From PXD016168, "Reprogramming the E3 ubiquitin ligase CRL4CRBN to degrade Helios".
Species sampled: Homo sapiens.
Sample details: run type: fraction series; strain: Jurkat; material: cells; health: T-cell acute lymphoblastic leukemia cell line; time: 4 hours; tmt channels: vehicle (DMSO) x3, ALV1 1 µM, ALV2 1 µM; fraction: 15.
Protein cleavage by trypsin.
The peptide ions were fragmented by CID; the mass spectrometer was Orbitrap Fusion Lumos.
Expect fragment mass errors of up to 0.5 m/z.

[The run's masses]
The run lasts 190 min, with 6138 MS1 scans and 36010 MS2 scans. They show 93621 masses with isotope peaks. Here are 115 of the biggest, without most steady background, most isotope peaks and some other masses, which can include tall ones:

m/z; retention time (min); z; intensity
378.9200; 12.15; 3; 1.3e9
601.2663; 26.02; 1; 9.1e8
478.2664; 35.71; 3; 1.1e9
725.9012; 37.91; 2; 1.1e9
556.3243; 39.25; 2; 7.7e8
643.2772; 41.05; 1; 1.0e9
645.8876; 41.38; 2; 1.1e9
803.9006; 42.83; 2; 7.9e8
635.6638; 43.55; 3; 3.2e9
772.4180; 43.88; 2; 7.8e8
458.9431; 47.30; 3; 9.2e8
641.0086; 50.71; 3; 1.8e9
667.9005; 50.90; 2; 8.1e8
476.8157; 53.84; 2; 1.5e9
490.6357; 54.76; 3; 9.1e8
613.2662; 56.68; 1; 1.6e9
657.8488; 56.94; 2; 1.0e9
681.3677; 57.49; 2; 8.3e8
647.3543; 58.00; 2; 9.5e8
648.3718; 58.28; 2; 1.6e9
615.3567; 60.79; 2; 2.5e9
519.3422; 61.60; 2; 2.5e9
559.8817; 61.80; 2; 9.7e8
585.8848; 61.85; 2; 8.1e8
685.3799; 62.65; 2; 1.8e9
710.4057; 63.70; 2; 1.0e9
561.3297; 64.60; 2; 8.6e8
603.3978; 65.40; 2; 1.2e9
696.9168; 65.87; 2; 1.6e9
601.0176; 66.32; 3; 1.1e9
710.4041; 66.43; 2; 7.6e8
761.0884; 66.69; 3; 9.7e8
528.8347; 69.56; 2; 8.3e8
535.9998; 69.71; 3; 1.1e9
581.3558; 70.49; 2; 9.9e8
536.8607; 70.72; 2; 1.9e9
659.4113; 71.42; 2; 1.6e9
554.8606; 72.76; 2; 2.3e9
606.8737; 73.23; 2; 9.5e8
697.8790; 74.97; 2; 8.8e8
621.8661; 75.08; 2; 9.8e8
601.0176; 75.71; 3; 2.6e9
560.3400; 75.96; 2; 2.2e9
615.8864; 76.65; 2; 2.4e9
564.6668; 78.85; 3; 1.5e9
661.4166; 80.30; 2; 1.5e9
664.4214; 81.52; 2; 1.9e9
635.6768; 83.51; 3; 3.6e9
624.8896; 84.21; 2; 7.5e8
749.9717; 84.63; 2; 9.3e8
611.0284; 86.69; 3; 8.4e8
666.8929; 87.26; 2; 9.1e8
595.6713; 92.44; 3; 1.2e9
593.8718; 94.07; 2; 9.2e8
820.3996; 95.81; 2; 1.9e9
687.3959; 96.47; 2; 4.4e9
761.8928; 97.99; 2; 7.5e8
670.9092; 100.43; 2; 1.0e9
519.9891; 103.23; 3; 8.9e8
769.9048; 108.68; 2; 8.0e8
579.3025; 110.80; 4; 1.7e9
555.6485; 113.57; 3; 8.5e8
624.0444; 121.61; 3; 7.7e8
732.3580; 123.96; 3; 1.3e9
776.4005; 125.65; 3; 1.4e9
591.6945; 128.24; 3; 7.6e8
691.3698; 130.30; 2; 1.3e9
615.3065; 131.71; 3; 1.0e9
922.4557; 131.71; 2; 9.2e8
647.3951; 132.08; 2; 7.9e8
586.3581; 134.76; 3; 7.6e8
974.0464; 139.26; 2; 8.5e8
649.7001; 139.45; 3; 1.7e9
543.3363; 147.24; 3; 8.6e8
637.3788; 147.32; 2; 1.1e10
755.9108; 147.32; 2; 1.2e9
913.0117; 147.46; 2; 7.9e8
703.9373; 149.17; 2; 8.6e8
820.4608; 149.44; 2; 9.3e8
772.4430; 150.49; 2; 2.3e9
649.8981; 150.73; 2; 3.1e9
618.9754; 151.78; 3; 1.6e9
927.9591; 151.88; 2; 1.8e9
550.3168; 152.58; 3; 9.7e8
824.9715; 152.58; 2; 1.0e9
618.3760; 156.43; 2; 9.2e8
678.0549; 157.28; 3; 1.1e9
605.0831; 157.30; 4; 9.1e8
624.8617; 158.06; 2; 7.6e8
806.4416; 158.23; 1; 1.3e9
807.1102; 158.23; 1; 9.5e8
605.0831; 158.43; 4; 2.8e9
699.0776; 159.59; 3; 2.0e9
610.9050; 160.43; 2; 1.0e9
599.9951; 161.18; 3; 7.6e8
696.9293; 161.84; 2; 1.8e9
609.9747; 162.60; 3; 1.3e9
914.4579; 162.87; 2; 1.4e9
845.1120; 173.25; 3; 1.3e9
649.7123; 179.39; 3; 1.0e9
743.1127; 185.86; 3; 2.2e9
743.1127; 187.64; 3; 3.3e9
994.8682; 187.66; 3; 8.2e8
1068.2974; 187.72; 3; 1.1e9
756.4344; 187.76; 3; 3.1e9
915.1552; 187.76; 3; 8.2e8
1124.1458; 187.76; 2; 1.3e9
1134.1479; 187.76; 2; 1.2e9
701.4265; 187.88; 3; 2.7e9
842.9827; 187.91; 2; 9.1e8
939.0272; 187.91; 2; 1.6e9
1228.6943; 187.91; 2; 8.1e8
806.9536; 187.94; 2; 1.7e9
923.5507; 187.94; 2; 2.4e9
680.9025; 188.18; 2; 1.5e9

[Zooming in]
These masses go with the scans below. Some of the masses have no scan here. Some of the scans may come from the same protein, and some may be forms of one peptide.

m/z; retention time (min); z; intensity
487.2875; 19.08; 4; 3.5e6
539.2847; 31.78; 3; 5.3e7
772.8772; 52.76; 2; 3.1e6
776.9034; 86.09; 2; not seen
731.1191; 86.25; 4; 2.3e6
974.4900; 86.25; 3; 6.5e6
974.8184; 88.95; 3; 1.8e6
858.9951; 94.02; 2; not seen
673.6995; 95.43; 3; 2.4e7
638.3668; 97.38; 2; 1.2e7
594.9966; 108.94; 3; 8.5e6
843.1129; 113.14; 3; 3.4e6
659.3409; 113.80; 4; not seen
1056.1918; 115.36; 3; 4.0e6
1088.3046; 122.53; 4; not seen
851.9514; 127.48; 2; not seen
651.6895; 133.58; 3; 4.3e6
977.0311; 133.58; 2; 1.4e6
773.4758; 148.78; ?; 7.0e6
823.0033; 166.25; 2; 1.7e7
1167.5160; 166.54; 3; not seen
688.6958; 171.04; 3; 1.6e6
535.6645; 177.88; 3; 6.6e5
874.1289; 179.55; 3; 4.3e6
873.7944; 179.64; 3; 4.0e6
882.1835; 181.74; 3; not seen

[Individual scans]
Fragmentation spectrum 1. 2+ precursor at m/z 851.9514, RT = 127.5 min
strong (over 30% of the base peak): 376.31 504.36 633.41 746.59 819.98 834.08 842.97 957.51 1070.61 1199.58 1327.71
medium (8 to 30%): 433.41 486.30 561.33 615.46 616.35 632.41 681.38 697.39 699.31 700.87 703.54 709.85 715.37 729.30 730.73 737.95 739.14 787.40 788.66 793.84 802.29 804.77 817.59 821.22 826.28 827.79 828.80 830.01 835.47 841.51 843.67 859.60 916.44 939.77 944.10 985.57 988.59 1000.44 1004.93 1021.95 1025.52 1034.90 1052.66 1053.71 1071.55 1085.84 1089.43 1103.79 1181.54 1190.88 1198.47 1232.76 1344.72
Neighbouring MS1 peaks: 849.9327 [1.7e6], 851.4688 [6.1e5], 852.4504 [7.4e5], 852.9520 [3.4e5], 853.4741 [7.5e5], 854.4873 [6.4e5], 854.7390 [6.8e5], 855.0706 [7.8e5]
Sequence: DLLEEDELLEQK[TMT6plex]
Match confidence: firm
Ion assignments:
m/z 376.31: y1
m/z 504.36: y2
m/z 615.46: y3-H2O
m/z 633.41: y3
m/z 681.38: y9++
m/z 697.39: b6-H2O
m/z 715.37: b6
m/z 737.95: y10++
m/z 746.59: y4
m/z 842.97: prec-H2O++
m/z 859.60: y5
m/z 957.51: b8
m/z 988.59: y6
m/z 1052.66: b9-H2O
m/z 1070.61: b9
m/z 1071.55: b9 isotope
m/z 1103.79: y7
m/z 1181.54: b10-H2O
m/z 1199.58: b10
m/z 1232.76: y8
m/z 1327.71: b11
m/z 1344.72: y9-NH3

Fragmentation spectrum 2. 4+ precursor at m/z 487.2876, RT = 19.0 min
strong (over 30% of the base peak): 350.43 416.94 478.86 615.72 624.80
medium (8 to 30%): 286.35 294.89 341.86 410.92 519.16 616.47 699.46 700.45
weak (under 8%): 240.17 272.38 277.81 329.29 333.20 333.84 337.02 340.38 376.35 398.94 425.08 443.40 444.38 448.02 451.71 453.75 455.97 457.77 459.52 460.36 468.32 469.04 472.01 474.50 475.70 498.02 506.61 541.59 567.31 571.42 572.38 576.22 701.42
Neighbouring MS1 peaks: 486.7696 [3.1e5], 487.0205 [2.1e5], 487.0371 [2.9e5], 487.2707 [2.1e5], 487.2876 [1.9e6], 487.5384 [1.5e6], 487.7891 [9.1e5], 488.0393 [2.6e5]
Sequence: [TMT6plex]-VNQQPNTSDK[TMT6plex]K[TMT6plex]
Match confidence: firm
Ion assignments:
m/z 286.35: b3++
m/z 329.29: b1
m/z 350.43: b4++
m/z 416.94: y7+++
m/z 443.40: b2
m/z 444.38: b2 isotope
m/z 468.32: y4++
m/z 506.61: b7++
m/z 519.16: y5++
m/z 571.42: b3
m/z 572.38: b3 isotope
m/z 576.22: y6++
m/z 624.80: y7++
m/z 699.46: b4
m/z 700.45: b4 isotope

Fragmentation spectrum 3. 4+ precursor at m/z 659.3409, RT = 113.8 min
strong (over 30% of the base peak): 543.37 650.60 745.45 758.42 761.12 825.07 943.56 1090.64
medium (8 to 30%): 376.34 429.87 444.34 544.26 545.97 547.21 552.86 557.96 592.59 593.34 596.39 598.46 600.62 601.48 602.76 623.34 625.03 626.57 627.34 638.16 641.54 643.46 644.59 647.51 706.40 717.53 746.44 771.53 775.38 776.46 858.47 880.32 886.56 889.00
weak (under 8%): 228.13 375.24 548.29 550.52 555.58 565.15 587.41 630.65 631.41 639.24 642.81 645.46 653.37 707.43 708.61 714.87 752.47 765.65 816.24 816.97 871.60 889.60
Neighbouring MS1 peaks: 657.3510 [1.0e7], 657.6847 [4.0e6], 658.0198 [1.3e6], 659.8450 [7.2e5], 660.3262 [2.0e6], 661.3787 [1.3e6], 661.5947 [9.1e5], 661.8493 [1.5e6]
Sequence: [TMT6plex]-DVPGFLQQSQNSGPGQPAVWHR
Match confidence: firm
Ion assignments:
m/z 444.34: b2
m/z 550.52: y15+++
m/z 552.86: y10++
m/z 593.34: y16+++
m/z 596.39: y11++
m/z 598.46: b4
m/z 653.37: y12++
m/z 717.53: y13++
m/z 745.45: b5
m/z 746.44: b5 isotope
m/z 761.12: y14++
m/z 825.07: y15++
m/z 858.47: b6
m/z 871.60: b15++
m/z 889.00: y16++

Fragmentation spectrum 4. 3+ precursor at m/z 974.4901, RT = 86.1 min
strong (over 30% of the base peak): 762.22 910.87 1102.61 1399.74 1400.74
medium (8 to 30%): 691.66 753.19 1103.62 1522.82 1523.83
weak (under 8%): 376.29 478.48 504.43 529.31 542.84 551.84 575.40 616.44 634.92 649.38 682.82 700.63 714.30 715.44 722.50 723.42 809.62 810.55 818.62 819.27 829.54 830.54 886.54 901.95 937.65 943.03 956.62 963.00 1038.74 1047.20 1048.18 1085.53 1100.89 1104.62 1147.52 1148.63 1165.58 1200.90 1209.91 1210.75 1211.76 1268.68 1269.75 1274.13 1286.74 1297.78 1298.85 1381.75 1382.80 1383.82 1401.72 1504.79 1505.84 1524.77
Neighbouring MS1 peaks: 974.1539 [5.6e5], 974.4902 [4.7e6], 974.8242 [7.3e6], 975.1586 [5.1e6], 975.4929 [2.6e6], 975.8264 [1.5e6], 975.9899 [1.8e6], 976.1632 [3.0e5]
Sequence: [TMT6plex]-SPDSVNGSEPSIPQSGDTQSFAQK[TMT6plex]
Match confidence: firm
Ion assignments:
m/z 376.29: y1
m/z 504.43: y2
m/z 551.84: b9++
m/z 575.40: y3
m/z 691.66: b12-H2O++
m/z 700.63: b12++
m/z 715.44: b5
m/z 722.50: y4
m/z 723.42: y4 isotope
m/z 753.19: y12-H2O++
m/z 762.22: y12++
m/z 818.62: y13++
m/z 829.54: b6
m/z 830.54: b6 isotope
m/z 886.54: b7
m/z 910.87: y15++
m/z 1047.20: y18++
m/z 1102.61: b9
m/z 1103.62: b9 isotope
m/z 1209.91: b22++
m/z 1268.68: b11-H2O
m/z 1269.75: b11-H2O isotope
m/z 1381.75: b12-H2O
m/z 1382.80: b12-NH3
m/z 1383.82: b12-NH3 isotope
m/z 1399.74: b12
m/z 1400.74: b12 isotope
m/z 1522.82: y12
m/z 1523.83: y12 isotope

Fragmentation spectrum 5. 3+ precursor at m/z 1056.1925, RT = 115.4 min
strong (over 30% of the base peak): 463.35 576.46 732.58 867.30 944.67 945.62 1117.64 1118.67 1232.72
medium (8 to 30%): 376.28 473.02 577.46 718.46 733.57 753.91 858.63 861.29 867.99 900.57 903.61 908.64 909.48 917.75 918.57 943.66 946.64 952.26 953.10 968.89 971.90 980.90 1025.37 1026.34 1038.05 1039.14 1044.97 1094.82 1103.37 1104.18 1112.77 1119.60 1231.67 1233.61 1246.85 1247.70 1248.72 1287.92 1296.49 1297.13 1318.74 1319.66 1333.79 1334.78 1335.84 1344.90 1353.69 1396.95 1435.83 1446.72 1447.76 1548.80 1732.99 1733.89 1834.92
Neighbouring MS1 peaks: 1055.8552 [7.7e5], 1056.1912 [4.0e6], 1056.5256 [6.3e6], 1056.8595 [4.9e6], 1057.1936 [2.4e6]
Sequence: [TMT6plex]-VDSEENTLNSQTNATSGMNPDGVLSK[TMT6plex]
Match confidence: firm
Ion assignments:
m/z 376.28: y1
m/z 463.35: y2
m/z 473.02: y7++
m/z 576.46: y3
m/z 577.46: y3 isotope
m/z 732.58: y5
m/z 733.57: y5 isotope
m/z 861.29: y15++
m/z 867.30: b14++
m/z 903.61: b6
m/z 908.64: b15-H2O++
m/z 917.75: b15++
m/z 944.67: y7
m/z 952.26: b16-H2O++
m/z 968.89: y17++
m/z 1117.64: b8
m/z 1231.67: b9
m/z 1246.85: b22++ or y10
m/z 1296.49: b23++
m/z 1318.74: b10 or y23++
m/z 1333.79: y11
m/z 1446.72: b11
m/z 1732.99: b14
m/z 1733.89: b14 isotope

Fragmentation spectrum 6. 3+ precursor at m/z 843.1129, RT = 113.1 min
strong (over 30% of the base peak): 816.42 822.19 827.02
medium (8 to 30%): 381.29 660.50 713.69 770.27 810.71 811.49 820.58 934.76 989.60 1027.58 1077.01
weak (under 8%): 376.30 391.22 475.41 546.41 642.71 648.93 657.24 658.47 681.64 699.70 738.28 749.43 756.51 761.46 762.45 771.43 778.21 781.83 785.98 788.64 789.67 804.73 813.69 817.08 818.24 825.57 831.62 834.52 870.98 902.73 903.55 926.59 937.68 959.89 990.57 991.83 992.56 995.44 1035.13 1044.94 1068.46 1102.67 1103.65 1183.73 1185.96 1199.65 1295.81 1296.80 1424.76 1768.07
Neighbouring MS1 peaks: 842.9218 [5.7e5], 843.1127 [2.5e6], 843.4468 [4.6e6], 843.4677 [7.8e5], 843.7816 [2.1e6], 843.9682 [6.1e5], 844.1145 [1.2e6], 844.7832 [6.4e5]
Sequence: [TMT6plex]-YRPDM[Oxidation]PC[Carbamidomethyl]FLLSNQNAVK[TMT6plex]
Match confidence: firm
Ion assignments:
m/z 376.30: y1
m/z 381.29: b4++
m/z 475.41: y2
m/z 546.41: y3
m/z 660.50: y4
m/z 713.69: b9++
m/z 761.46: b4
m/z 762.45: b4 isotope
m/z 770.27: b10++
m/z 788.64: y5
m/z 789.67: y5 isotope
m/z 810.71: y12++
m/z 813.69: b11++
m/z 902.73: y6
m/z 903.55: y6 isotope
m/z 934.76: b13++
m/z 989.60: y7
m/z 990.57: y7 isotope
m/z 1077.01: b16++
m/z 1102.67: y8

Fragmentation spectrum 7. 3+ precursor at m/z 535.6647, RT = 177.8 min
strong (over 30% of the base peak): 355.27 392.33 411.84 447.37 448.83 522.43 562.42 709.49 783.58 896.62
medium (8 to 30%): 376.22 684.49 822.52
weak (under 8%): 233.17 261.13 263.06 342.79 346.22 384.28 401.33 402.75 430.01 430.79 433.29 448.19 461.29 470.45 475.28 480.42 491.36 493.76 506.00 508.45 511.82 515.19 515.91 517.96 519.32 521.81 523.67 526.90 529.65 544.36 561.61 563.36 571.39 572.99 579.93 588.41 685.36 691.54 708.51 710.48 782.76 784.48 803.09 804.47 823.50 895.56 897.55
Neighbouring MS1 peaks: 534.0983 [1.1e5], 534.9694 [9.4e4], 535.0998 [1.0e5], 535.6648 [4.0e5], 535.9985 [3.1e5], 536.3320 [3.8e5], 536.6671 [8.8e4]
Sequence: [TMT6plex]-LNNLVLFDK[TMT6plex]A
Match confidence: firm
Ion assignments:
m/z 355.27: y4++
m/z 392.33: b5++
m/z 411.84: y5++
m/z 447.37: y2
m/z 448.19: y2 isotope
m/z 448.83: b6++
m/z 461.29: y6++
m/z 517.96: y7++
m/z 522.43: b7++
m/z 544.36: y3-H2O
m/z 562.42: y3
m/z 563.36: y3 isotope
m/z 571.39: b3
m/z 579.93: b8++
m/z 684.49: b4
m/z 685.36: b4 isotope
m/z 691.54: y4-H2O
m/z 709.49: y4
m/z 710.48: y4 isotope
m/z 783.58: b5
m/z 784.48: b5 isotope
m/z 822.52: y5
m/z 823.50: y5 isotope
m/z 896.62: b6
m/z 897.55: b6 isotope

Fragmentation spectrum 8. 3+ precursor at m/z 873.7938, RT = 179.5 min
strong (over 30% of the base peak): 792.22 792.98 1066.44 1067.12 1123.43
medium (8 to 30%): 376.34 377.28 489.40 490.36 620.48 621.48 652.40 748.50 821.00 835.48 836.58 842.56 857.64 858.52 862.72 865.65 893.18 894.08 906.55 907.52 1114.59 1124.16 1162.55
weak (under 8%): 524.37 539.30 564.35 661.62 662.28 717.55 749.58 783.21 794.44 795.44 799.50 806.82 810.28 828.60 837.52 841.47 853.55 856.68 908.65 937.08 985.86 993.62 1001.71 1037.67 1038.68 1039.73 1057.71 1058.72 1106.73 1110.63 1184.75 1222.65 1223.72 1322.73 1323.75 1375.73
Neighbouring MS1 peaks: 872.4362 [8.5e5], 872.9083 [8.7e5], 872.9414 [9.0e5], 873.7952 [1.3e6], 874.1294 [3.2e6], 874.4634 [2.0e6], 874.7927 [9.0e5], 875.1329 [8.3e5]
Sequence: [TMT6plex]-SVQATYNTQVNFMASQMLK[TMT6plex]
Match confidence: good
Ion assignments:
m/z 376.34: y1
m/z 489.40: y2
m/z 490.36: y2 isotope
m/z 620.48: y3
m/z 652.40: b10-H2O++
m/z 661.62: b10++
m/z 748.50: y4
m/z 749.58: y4 isotope
m/z 792.22: b12++
m/z 835.48: y5
m/z 857.64: b13++
m/z 893.18: b14++
m/z 906.55: y6
m/z 993.62: b7
m/z 1037.67: y7
m/z 1038.68: y16++
m/z 1066.44: b17++
m/z 1184.75: y8
m/z 1222.65: b9

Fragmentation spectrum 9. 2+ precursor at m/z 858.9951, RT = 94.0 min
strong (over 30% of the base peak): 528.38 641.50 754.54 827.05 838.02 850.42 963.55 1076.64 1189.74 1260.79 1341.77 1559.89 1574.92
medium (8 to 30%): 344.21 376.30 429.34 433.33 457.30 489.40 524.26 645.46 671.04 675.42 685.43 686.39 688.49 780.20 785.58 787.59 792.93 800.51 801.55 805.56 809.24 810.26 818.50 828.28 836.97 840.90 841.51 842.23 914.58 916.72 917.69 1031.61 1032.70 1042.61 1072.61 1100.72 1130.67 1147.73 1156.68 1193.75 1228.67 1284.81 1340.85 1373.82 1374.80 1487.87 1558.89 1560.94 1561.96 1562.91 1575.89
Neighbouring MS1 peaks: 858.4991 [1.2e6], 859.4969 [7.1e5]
Sequence: [TMT6plex]-NLALLC[Carbamidomethyl]QNQGK[TMT6plex]
Match confidence: firm
Ion assignments:
m/z 344.21: b1
m/z 376.30: y1
m/z 429.34: a2
m/z 433.33: y2
m/z 457.30: b2
m/z 528.38: b3
m/z 641.50: b4
m/z 675.42: y4
m/z 754.54: b5
m/z 850.42: prec-H2O++
m/z 914.58: b6
m/z 963.55: y6
m/z 1042.61: b7
m/z 1076.64: y7
m/z 1156.68: b8
m/z 1189.74: y8
m/z 1260.79: y9
m/z 1284.81: b9
m/z 1341.77: b10
m/z 1373.82: y10
m/z 1374.80: y10 isotope

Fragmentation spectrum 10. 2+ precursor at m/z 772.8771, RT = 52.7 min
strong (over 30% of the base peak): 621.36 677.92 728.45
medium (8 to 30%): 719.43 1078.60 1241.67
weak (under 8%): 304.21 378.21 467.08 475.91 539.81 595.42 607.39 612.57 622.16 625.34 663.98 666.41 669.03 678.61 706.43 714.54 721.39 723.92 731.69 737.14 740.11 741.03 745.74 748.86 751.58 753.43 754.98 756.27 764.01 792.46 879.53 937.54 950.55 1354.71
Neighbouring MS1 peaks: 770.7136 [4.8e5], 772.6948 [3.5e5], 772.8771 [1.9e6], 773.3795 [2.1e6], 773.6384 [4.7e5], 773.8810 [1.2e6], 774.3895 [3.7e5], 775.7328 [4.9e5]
Sequence: [TMT6plex]-ASGEM[Oxidation]ASAQYITA
Match confidence: good
Ion assignments:
m/z 595.42: y5
m/z 721.39: b5
m/z 764.01: prec-H2O++
m/z 792.46: b6
m/z 879.53: b7
m/z 950.55: b8
m/z 1078.60: b9
m/z 1241.67: b10
m/z 1354.71: b11

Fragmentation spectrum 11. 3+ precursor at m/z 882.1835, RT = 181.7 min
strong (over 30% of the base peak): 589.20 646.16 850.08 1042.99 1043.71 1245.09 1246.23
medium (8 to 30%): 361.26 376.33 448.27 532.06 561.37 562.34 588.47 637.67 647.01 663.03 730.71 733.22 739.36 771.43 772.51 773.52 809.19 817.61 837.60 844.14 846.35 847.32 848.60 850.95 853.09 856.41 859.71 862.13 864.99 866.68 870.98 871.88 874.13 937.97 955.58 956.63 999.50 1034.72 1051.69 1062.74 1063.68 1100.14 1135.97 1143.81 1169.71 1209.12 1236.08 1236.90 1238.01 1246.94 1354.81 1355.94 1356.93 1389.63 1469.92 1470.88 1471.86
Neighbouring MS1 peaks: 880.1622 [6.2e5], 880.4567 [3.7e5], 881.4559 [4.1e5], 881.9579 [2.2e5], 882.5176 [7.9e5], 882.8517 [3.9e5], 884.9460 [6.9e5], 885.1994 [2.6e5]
Sequence: [TMT6plex]-MSLPLLAGGVADDINTNK[TMT6plex]K[TMT6plex]
Match confidence: firm
Ion assignments:
m/z 361.26: b1
m/z 376.33: y1
m/z 448.27: b2
m/z 532.06: y5++
m/z 561.37: b3
m/z 588.47: y6++
m/z 646.16: y7++
m/z 771.43: b5
m/z 772.51: b5 isotope
m/z 955.58: b7
m/z 956.63: b17++
m/z 1042.99: y16++
m/z 1051.69: b9-H2O
m/z 1062.74: y5
m/z 1063.68: y5 isotope
m/z 1354.81: b12
m/z 1469.92: b13

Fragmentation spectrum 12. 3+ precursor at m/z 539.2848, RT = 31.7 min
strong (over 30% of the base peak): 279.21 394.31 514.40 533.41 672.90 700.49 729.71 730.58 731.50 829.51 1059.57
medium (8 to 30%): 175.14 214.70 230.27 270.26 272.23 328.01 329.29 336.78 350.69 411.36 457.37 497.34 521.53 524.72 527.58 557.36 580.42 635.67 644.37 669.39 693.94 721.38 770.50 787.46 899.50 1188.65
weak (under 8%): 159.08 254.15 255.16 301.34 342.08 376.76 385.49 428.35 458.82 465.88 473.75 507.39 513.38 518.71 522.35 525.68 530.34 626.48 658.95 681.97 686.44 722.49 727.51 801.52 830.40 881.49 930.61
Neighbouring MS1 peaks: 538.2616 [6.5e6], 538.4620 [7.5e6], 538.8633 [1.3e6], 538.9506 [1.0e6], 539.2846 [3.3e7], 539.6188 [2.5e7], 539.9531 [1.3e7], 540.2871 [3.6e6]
Sequence: [TMT6plex]-VQGWETEERPR
Match confidence: firm
Ion assignments:
m/z 159.08: immonium W
m/z 175.14: y1
m/z 214.70: y3++
m/z 254.15: y2-H2O
m/z 272.23: y2
m/z 279.21: y4++
m/z 301.34: a1
m/z 329.29: b1
m/z 394.31: y6++
m/z 411.36: y3-NH3
m/z 428.35: y3
m/z 457.37: b2
m/z 458.82: y7++
m/z 465.88: b6++
m/z 497.34: b3-NH3
m/z 514.40: b3
m/z 521.53: b7-H2O++
m/z 530.34: b7++
m/z 533.41: prec-H2O+++
m/z 557.36: y4
m/z 580.42: y9++
m/z 644.37: y10++
m/z 669.39: y5-NH3
m/z 672.90: b9++
m/z 686.44: y5
m/z 700.49: b4
m/z 721.38: b10++
m/z 787.46: y6
m/z 829.51: b5
m/z 830.40: b5 isotope
m/z 899.50: y7-NH3
m/z 930.61: b6
m/z 1059.57: b7
m/z 1188.65: b8

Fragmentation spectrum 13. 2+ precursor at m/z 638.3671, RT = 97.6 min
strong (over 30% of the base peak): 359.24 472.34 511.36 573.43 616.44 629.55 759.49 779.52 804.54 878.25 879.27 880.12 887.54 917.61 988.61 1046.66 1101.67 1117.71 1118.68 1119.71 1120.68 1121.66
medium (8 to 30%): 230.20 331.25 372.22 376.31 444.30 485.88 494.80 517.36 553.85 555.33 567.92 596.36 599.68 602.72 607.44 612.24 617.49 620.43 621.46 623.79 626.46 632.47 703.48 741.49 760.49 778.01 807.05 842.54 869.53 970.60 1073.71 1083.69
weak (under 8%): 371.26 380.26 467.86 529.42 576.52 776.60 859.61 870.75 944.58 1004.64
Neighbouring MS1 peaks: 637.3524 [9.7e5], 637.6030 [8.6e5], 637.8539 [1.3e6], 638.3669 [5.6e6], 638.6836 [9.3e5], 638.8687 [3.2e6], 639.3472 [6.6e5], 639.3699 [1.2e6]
Sequence: [TMT6plex]-EITWQTLR
Match confidence: firm
Ion assignments:
m/z 331.25: a1
m/z 359.24: b1
m/z 371.26: y3-H2O
m/z 372.22: y3-NH3
m/z 444.30: a2
m/z 472.34: b2
m/z 517.36: y4
m/z 555.33: b3-H2O
m/z 573.43: b3
m/z 629.55: prec-H2O++
m/z 703.48: y5
m/z 741.49: b4-H2O
m/z 759.49: b4
m/z 760.49: b4 isotope
m/z 804.54: y6
m/z 859.61: a5
m/z 869.53: b5-H2O
m/z 887.54: b5
m/z 917.61: y7
m/z 970.60: b6-H2O
m/z 988.61: b6
m/z 1073.71: a7
m/z 1083.69: b7-H2O
m/z 1101.67: b7

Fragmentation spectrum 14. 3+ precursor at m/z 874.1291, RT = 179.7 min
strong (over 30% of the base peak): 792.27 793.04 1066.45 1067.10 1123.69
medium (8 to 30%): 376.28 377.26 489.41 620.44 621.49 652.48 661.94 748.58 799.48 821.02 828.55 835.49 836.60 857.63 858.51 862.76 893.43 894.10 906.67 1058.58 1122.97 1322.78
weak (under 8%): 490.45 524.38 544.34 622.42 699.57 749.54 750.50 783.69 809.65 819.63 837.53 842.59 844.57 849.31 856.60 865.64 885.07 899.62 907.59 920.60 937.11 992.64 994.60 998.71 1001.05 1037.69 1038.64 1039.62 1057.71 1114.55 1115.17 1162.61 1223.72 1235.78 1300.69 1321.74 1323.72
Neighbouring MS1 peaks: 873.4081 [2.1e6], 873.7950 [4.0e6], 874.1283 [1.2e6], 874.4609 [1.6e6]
Against scan 8, this peptide measures about 1.01 Da heavier. Shared peaks include scan 8's b17++, y1, y2, y3, y4, y5, y6 and y7.
Sequence: [TMT6plex]-SVQATYN[Deamidated]TQVNFMASQMLK[TMT6plex]
Match confidence: fair
Ion assignments:
m/z 376.28: y1
m/z 489.41: y2
m/z 490.45: y2 isotope
m/z 544.34: b3
m/z 620.44: y3
m/z 661.94: b10++
m/z 748.58: y4
m/z 792.27: b12++
m/z 835.49: y5
m/z 893.43: b14++
m/z 906.67: y6
m/z 907.59: y6 isotope
m/z 937.11: b15++
m/z 1001.05: b16++
m/z 1037.69: y7
m/z 1066.45: b17++
m/z 1122.97: b18++
m/z 1223.72: b9
m/z 1322.78: b10
m/z 1323.72: b10 isotope

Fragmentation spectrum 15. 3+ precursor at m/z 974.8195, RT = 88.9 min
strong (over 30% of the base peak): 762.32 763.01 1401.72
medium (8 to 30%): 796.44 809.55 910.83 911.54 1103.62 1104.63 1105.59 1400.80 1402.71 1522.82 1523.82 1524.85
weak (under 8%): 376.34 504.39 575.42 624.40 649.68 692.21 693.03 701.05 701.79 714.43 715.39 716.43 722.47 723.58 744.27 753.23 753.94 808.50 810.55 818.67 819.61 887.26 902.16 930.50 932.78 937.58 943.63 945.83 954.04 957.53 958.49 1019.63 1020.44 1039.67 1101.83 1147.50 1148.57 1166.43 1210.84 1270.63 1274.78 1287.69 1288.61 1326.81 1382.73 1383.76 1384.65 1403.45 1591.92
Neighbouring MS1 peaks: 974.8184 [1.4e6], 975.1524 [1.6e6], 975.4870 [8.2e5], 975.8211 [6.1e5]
Compared with scan 4, the neutral mass is about 0.99 Da heavier. The peaks in common include scan 4's y1, y2, y3, y4, y12, y12++, y13++ and y15++.
Sequence: [TMT6plex]-SPDSVN[Deamidated]GSEPSIPQSGDTQSFAQK[TMT6plex]
Match confidence: good
Ion assignments:
m/z 376.34: y1
m/z 504.39: y2
m/z 575.42: y3
m/z 701.05: b12++
m/z 715.39: b5
m/z 716.43: b5 isotope
m/z 722.47: y4
m/z 762.32: y12++
m/z 809.55: y5
m/z 810.55: y5 isotope
m/z 818.67: y13++
m/z 910.83: y15++
m/z 937.58: y6
m/z 957.53: b8-NH3
m/z 958.49: b8-NH3 isotope
m/z 1103.62: b9
m/z 1104.63: y19++
m/z 1210.84: y9
m/z 1287.69: b11
m/z 1288.61: b11 isotope
m/z 1382.73: b12-H2O
m/z 1383.76: b12-NH3
m/z 1384.65: b12-NH3 isotope
m/z 1400.80: b12
m/z 1522.82: y12

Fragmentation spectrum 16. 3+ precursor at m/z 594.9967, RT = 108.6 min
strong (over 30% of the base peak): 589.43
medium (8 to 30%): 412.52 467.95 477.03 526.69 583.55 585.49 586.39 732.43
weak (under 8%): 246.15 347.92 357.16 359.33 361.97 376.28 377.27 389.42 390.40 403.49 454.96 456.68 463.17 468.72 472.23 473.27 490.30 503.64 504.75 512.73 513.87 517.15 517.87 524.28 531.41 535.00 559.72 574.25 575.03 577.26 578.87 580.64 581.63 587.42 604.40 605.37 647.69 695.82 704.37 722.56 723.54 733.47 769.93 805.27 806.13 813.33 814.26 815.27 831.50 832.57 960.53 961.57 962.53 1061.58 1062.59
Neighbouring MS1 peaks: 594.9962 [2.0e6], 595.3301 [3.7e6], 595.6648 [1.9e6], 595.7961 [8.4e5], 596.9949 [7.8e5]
Sequence: [TMT6plex]-ELLHTEVQNLMAR
Match confidence: firm
Ion assignments:
m/z 412.52: b5++
m/z 467.95: b6-H2O++
m/z 477.03: b6++
m/z 526.69: b7++
m/z 531.41: y9++
m/z 585.49: b3
m/z 586.39: y5-H2O
m/z 587.42: y5-H2O isotope
m/z 589.43: prec-H2O+++
m/z 604.40: y5
m/z 722.56: b4
m/z 732.43: y6
m/z 831.50: y7
m/z 960.53: y8
m/z 1061.58: y9
m/z 1062.59: y9 isotope

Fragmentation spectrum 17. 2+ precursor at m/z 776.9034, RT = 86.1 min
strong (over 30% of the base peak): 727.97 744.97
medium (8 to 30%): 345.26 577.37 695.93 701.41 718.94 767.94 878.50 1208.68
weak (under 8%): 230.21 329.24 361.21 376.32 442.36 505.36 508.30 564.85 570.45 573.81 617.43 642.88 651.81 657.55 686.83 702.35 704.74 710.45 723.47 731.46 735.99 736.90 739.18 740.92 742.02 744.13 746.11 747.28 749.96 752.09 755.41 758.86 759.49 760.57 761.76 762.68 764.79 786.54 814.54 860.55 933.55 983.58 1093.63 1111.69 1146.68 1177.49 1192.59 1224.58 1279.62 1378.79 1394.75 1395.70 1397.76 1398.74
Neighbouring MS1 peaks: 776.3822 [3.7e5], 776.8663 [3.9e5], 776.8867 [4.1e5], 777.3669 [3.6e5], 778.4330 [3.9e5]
Sequence: [TMT6plex]-VLQSEFC[Carbamidomethyl]N[Deamidated]AVR
Match confidence: firm
Ion assignments:
m/z 329.24: b1
m/z 345.26: y3
m/z 442.36: b2
m/z 570.45: b3
m/z 767.94: prec-H2O++
m/z 786.54: b5
m/z 878.50: y7-H2O
m/z 933.55: b6
m/z 983.58: y8
m/z 1093.63: b7
m/z 1208.68: b8
m/z 1224.58: y10
m/z 1279.62: b9
m/z 1378.79: b10

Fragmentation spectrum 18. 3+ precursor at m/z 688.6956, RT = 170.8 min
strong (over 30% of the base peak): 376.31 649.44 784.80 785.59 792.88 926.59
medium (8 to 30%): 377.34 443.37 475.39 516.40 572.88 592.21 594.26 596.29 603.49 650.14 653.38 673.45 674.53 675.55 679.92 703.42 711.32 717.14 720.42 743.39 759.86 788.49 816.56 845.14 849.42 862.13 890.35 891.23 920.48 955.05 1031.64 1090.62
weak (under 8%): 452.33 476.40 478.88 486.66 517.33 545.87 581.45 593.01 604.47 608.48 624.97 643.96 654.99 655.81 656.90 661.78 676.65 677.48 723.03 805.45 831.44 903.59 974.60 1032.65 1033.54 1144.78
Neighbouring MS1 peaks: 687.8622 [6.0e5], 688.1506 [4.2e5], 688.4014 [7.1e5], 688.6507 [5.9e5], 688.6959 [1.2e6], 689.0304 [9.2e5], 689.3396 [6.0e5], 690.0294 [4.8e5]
Sequence: [TMT6plex]-SVTWISAGLAEAGHLEGH
Match confidence: firm
Ion assignments:
m/z 545.87: y11++
m/z 572.88: b9++
m/z 581.45: y12++
m/z 592.21: y5
m/z 608.48: b10++
m/z 624.97: y13++
m/z 649.44: y6
m/z 703.42: b4
m/z 720.42: y7
m/z 805.45: b14++
m/z 816.56: b5
m/z 831.44: y8-H2O
m/z 849.42: y8
m/z 862.13: b15++
m/z 903.59: b6
m/z 920.48: y9
m/z 926.59: b16++
m/z 955.05: b17++
m/z 974.60: b7
m/z 1031.64: b8
m/z 1032.65: b8 isotope
m/z 1033.54: y10
m/z 1090.62: y11
m/z 1144.78: b9

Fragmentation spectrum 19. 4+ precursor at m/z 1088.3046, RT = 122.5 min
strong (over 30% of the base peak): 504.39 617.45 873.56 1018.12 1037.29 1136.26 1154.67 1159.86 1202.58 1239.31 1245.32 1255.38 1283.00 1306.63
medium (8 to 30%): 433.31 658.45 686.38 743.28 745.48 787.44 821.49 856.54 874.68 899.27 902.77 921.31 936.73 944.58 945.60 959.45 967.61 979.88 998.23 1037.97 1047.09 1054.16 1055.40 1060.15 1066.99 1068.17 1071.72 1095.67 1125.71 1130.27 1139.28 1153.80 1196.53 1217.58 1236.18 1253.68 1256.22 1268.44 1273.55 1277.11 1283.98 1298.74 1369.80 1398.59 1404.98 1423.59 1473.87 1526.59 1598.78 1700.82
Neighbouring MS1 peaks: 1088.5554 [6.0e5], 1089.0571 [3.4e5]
Sequence: [TMT6plex]-VLEESSIENQDVSQERPHSN[Deamidated]GELQDSGPLAQQLAGK[TMT6plex] picked at isotope +1
Match confidence: fair
Ion assignments:
m/z 433.31: y2
m/z 504.39: y3
m/z 617.45: y4
m/z 745.48: y5
m/z 787.44: b5
m/z 856.54: y6-NH3 or b6-H2O
m/z 873.56: y6
m/z 874.68: y6 isotope
m/z 899.27: b22+++
m/z 944.58: y7
m/z 1018.12: b25+++
m/z 1037.29: b16++
m/z 1047.09: b26+++
m/z 1136.26: b29+++
m/z 1139.28: y20++
m/z 1154.67: y9
m/z 1159.86: b30+++
m/z 1202.58: b31+++
m/z 1217.58: y32+++ or y21++
m/z 1245.32: b32+++
m/z 1255.38: b20++
m/z 1298.74: y11
m/z 1306.63: b34+++
m/z 1404.98: b23++
m/z 1473.87: b11
m/z 1526.59: b25++

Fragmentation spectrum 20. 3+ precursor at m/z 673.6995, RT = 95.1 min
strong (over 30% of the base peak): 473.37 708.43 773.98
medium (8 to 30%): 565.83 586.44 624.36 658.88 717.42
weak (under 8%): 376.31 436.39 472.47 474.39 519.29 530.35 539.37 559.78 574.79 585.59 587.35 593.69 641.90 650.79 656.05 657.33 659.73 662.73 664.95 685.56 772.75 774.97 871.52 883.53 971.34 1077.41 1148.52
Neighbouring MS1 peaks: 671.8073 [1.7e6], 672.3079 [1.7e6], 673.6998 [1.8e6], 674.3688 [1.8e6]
Sequence: [TMT6plex]-QEEC[Carbamidomethyl]AETAVSVIPK[TMT6plex]
Match confidence: firm
Ion assignments:
m/z 473.37: y2
m/z 474.39: y2 isotope
m/z 530.35: b7-H2O++
m/z 565.83: b8-H2O++
m/z 574.79: b8++
m/z 586.44: y3
m/z 587.35: y3 isotope
m/z 624.36: b9++
m/z 658.88: b10-H2O++
m/z 685.56: y4
m/z 708.43: b11-H2O++
m/z 717.42: b11++
m/z 773.98: b12++
m/z 1148.52: b8

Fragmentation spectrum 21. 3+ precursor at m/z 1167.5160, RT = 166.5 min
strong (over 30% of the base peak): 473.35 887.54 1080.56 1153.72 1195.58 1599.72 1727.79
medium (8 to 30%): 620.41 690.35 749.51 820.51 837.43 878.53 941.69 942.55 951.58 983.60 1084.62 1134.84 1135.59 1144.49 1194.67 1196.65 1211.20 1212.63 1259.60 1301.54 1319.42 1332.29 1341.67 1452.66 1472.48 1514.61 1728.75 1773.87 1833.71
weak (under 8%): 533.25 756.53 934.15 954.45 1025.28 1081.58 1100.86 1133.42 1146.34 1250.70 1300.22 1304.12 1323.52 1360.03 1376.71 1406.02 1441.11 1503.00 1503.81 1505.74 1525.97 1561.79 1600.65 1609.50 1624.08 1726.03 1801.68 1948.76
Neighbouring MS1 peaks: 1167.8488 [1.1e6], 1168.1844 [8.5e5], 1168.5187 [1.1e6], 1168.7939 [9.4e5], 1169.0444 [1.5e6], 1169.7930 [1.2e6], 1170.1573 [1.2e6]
Sequence: [TMT6plex]-GC[Carbamidomethyl]QDFGWDPC[Carbamidomethyl]FQPDGYEQTYAEM[Oxidation]PK[TMT6plex]
Match confidence: firm
Ion assignments:
m/z 473.35: y2
m/z 620.41: y3
m/z 690.35: b4
m/z 749.51: y4
m/z 820.51: y5
m/z 837.43: b5
m/z 878.53: y13-H2O++
m/z 887.54: y13++
m/z 942.55: y14-H2O++
m/z 951.58: y14++
m/z 983.60: y6
m/z 1025.28: y15++
m/z 1080.56: b7 or b16++
m/z 1084.62: y7
m/z 1144.49: y17-H2O++ or b17++
m/z 1153.72: y17++
m/z 1194.67: y8-H2O
m/z 1195.58: b8
m/z 1196.65: b8 isotope
m/z 1211.20: y18++
m/z 1212.63: y8
m/z 1250.70: b19-H2O++
m/z 1259.60: b19++
m/z 1304.12: y19++
m/z 1332.29: b20-H2O++
m/z 1341.67: y9
m/z 1376.71: b21++
m/z 1441.11: b22++
m/z 1452.66: b10
m/z 1505.74: b23-H2O++
m/z 1514.61: b23++
m/z 1561.79: y11
m/z 1599.72: b11
m/z 1600.65: b11 isotope
m/z 1727.79: b12
m/z 1728.75: b12 isotope
m/z 1773.87: y13

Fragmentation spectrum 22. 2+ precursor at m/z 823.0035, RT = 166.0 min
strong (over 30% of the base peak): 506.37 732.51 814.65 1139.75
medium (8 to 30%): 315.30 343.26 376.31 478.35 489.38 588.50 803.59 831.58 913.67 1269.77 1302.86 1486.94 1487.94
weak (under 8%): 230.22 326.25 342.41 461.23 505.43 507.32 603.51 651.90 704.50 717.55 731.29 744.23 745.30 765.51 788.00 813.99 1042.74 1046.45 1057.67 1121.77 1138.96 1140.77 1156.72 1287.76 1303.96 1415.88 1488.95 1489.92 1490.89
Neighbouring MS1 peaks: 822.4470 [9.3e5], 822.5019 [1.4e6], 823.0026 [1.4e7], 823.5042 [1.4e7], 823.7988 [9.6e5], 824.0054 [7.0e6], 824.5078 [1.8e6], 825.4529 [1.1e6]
Sequence: [TMT6plex]-LYPEVPEVLK[TMT6plex]
Match confidence: firm
Ion assignments:
m/z 315.30: a1
m/z 343.26: b1
m/z 376.31: y1
m/z 478.35: a2
m/z 489.38: y2
m/z 506.37: b2
m/z 507.32: b2 isotope
m/z 588.50: y3
m/z 603.51: b3
m/z 651.90: y9++
m/z 704.50: a4
m/z 717.55: y4
m/z 732.51: b4
m/z 803.59: a5
m/z 813.99: prec-H2O++
m/z 831.58: b5
m/z 913.67: y6
m/z 1042.74: y7
m/z 1057.67: b7
m/z 1121.77: y8-H2O
m/z 1139.75: y8
m/z 1140.77: y8 isotope
m/z 1156.72: b8
m/z 1269.77: b9
m/z 1302.86: y9
m/z 1303.96: y9 isotope

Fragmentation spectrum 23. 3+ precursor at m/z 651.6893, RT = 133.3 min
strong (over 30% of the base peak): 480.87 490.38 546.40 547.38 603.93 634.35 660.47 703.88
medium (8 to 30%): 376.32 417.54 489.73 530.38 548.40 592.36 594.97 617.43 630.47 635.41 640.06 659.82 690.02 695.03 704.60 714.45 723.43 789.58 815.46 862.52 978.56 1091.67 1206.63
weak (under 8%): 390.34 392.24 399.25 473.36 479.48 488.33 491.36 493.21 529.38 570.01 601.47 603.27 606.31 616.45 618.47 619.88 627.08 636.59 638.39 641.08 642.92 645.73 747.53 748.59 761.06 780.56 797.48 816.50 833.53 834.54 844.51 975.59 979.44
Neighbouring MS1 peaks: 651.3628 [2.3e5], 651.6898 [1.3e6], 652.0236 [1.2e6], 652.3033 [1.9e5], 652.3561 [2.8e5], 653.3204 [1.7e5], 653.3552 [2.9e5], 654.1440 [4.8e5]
Sequence: [TMT6plex]-C[Carbamidomethyl]PNLTYLN[Deamidated]LSGNK[TMT6plex]
Match confidence: firm
Ion assignments:
m/z 376.32: y1
m/z 390.34: b1
m/z 473.36: y2-NH3
m/z 480.87: b6-H2O++
m/z 488.33: y7++
m/z 489.73: b6++
m/z 490.38: y2
m/z 491.36: y2 isotope
m/z 529.38: y3-H2O
m/z 530.38: y3-NH3
m/z 546.40: b7++
m/z 547.38: y3
m/z 548.40: y3 isotope
m/z 570.01: y8++
m/z 594.97: b8-H2O++
m/z 601.47: b3
m/z 603.93: b8++
m/z 616.45: y4-H2O
m/z 617.43: y4-NH3
m/z 618.47: y4-NH3 isotope
m/z 634.35: y4
m/z 635.41: y4 isotope
m/z 660.47: b9++
m/z 695.03: b10-H2O++
m/z 703.88: b10++
m/z 714.45: b4
m/z 723.43: b11-H2O++
m/z 747.53: y5
m/z 748.59: y5 isotope
m/z 780.56: b12-H2O++
m/z 789.58: b12++
m/z 797.48: b5-H2O
m/z 815.46: b5
m/z 816.50: b5 isotope
m/z 844.51: y6-H2O
m/z 862.52: y6
m/z 975.59: y7
m/z 978.56: b6
m/z 979.44: b6 isotope
m/z 1091.67: b7
m/z 1206.63: b8

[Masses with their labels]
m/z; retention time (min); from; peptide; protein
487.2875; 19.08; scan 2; [TMT6plex]-VNQQPNTSDK[TMT6plex]K[TMT6plex]; USP14
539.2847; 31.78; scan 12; [TMT6plex]-VQGWETEERPR; PRDX4
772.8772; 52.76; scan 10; [TMT6plex]-ASGEM[Oxidation]ASAQYITA; USP14
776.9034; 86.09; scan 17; [TMT6plex]-VLQSEFC[Carbamidomethyl]N[Deamidated]AVR; LIN7C
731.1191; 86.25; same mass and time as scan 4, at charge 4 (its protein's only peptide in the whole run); [TMT6plex]-SPDSVNGSEPSIPQSGDTQSFAQK[TMT6plex]; GOLGA4 (rests on one peptide)
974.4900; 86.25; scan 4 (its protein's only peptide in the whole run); [TMT6plex]-SPDSVNGSEPSIPQSGDTQSFAQK[TMT6plex]; GOLGA4 (rests on one peptide)
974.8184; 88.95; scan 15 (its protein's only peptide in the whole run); [TMT6plex]-SPDSVN[Deamidated]GSEPSIPQSGDTQSFAQK[TMT6plex]; GOLGA4 (rests on one peptide)
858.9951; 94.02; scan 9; [TMT6plex]-NLALLC[Carbamidomethyl]QNQGK[TMT6plex]; KLC2 (or a close relative)
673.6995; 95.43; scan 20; [TMT6plex]-QEEC[Carbamidomethyl]AETAVSVIPK[TMT6plex]; DLGAP5
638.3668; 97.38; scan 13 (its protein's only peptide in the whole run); [TMT6plex]-EITWQTLR; BLTP3A (rests on one peptide)
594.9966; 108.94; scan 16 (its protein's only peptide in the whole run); [TMT6plex]-ELLHTEVQNLMAR; ULK3 (rests on one peptide)
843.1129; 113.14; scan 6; [TMT6plex]-YRPDM[Oxidation]PC[Carbamidomethyl]FLLSNQNAVK[TMT6plex]; DLGAP5
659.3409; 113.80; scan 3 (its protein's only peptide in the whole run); [TMT6plex]-DVPGFLQQSQNSGPGQPAVWHR; PSMD13 (rests on one peptide)
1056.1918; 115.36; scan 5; [TMT6plex]-VDSEENTLNSQTNATSGMNPDGVLSK[TMT6plex]; DLGAP5
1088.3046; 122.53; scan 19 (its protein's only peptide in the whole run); [TMT6plex]-VLEESSIENQDVSQERPHSN[Deamidated]GELQDSGPLAQQLAGK[TMT6plex] picked at isotope +1 (uncertain); BLTP3A, if the peptide is right (rests on one peptide)
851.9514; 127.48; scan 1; DLLEEDELLEQK[TMT6plex]; PTPN23
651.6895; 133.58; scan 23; [TMT6plex]-C[Carbamidomethyl]PNLTYLN[Deamidated]LSGNK[TMT6plex]; ANP32E
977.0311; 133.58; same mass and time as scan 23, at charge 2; [TMT6plex]-C[Carbamidomethyl]PNLTYLN[Deamidated]LSGNK[TMT6plex]; ANP32E
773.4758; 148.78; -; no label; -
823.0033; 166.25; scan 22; [TMT6plex]-LYPEVPEVLK[TMT6plex]; MDP1
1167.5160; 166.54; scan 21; [TMT6plex]-GC[Carbamidomethyl]QDFGWDPC[Carbamidomethyl]FQPDGYEQTYAEM[Oxidation]PK[TMT6plex]; ITPA
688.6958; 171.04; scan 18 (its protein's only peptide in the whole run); [TMT6plex]-SVTWISAGLAEAGHLEGH; FBXO22 (rests on one peptide)
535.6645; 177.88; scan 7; [TMT6plex]-LNNLVLFDK[TMT6plex]A; RPS25
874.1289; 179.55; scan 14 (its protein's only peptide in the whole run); [TMT6plex]-SVQATYN[Deamidated]TQVNFMASQMLK[TMT6plex] (uncertain); XAB2, if the peptide is right (rests on one peptide)
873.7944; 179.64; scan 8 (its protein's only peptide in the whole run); [TMT6plex]-SVQATYNTQVNFMASQMLK[TMT6plex]; XAB2 (rests on one peptide)
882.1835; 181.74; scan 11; [TMT6plex]-MSLPLLAGGVADDINTNK[TMT6plex]K[TMT6plex]; DLGAP5

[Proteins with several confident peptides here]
- Scans 2 and 10: 2 peptides of Ubiquitin carboxyl-terminal hydrolase 14 (USP14, P54578). These scans cover residues 142-154 and 382-392 of its 494 residues.
- Scans 5, 6, 11 and 20: 4 peptides of Disks large-associated protein 5 (DLGAP5, Q15398). These scans cover residues 123-139, 264-289, 589-602 and 724-742 of its 846 residues.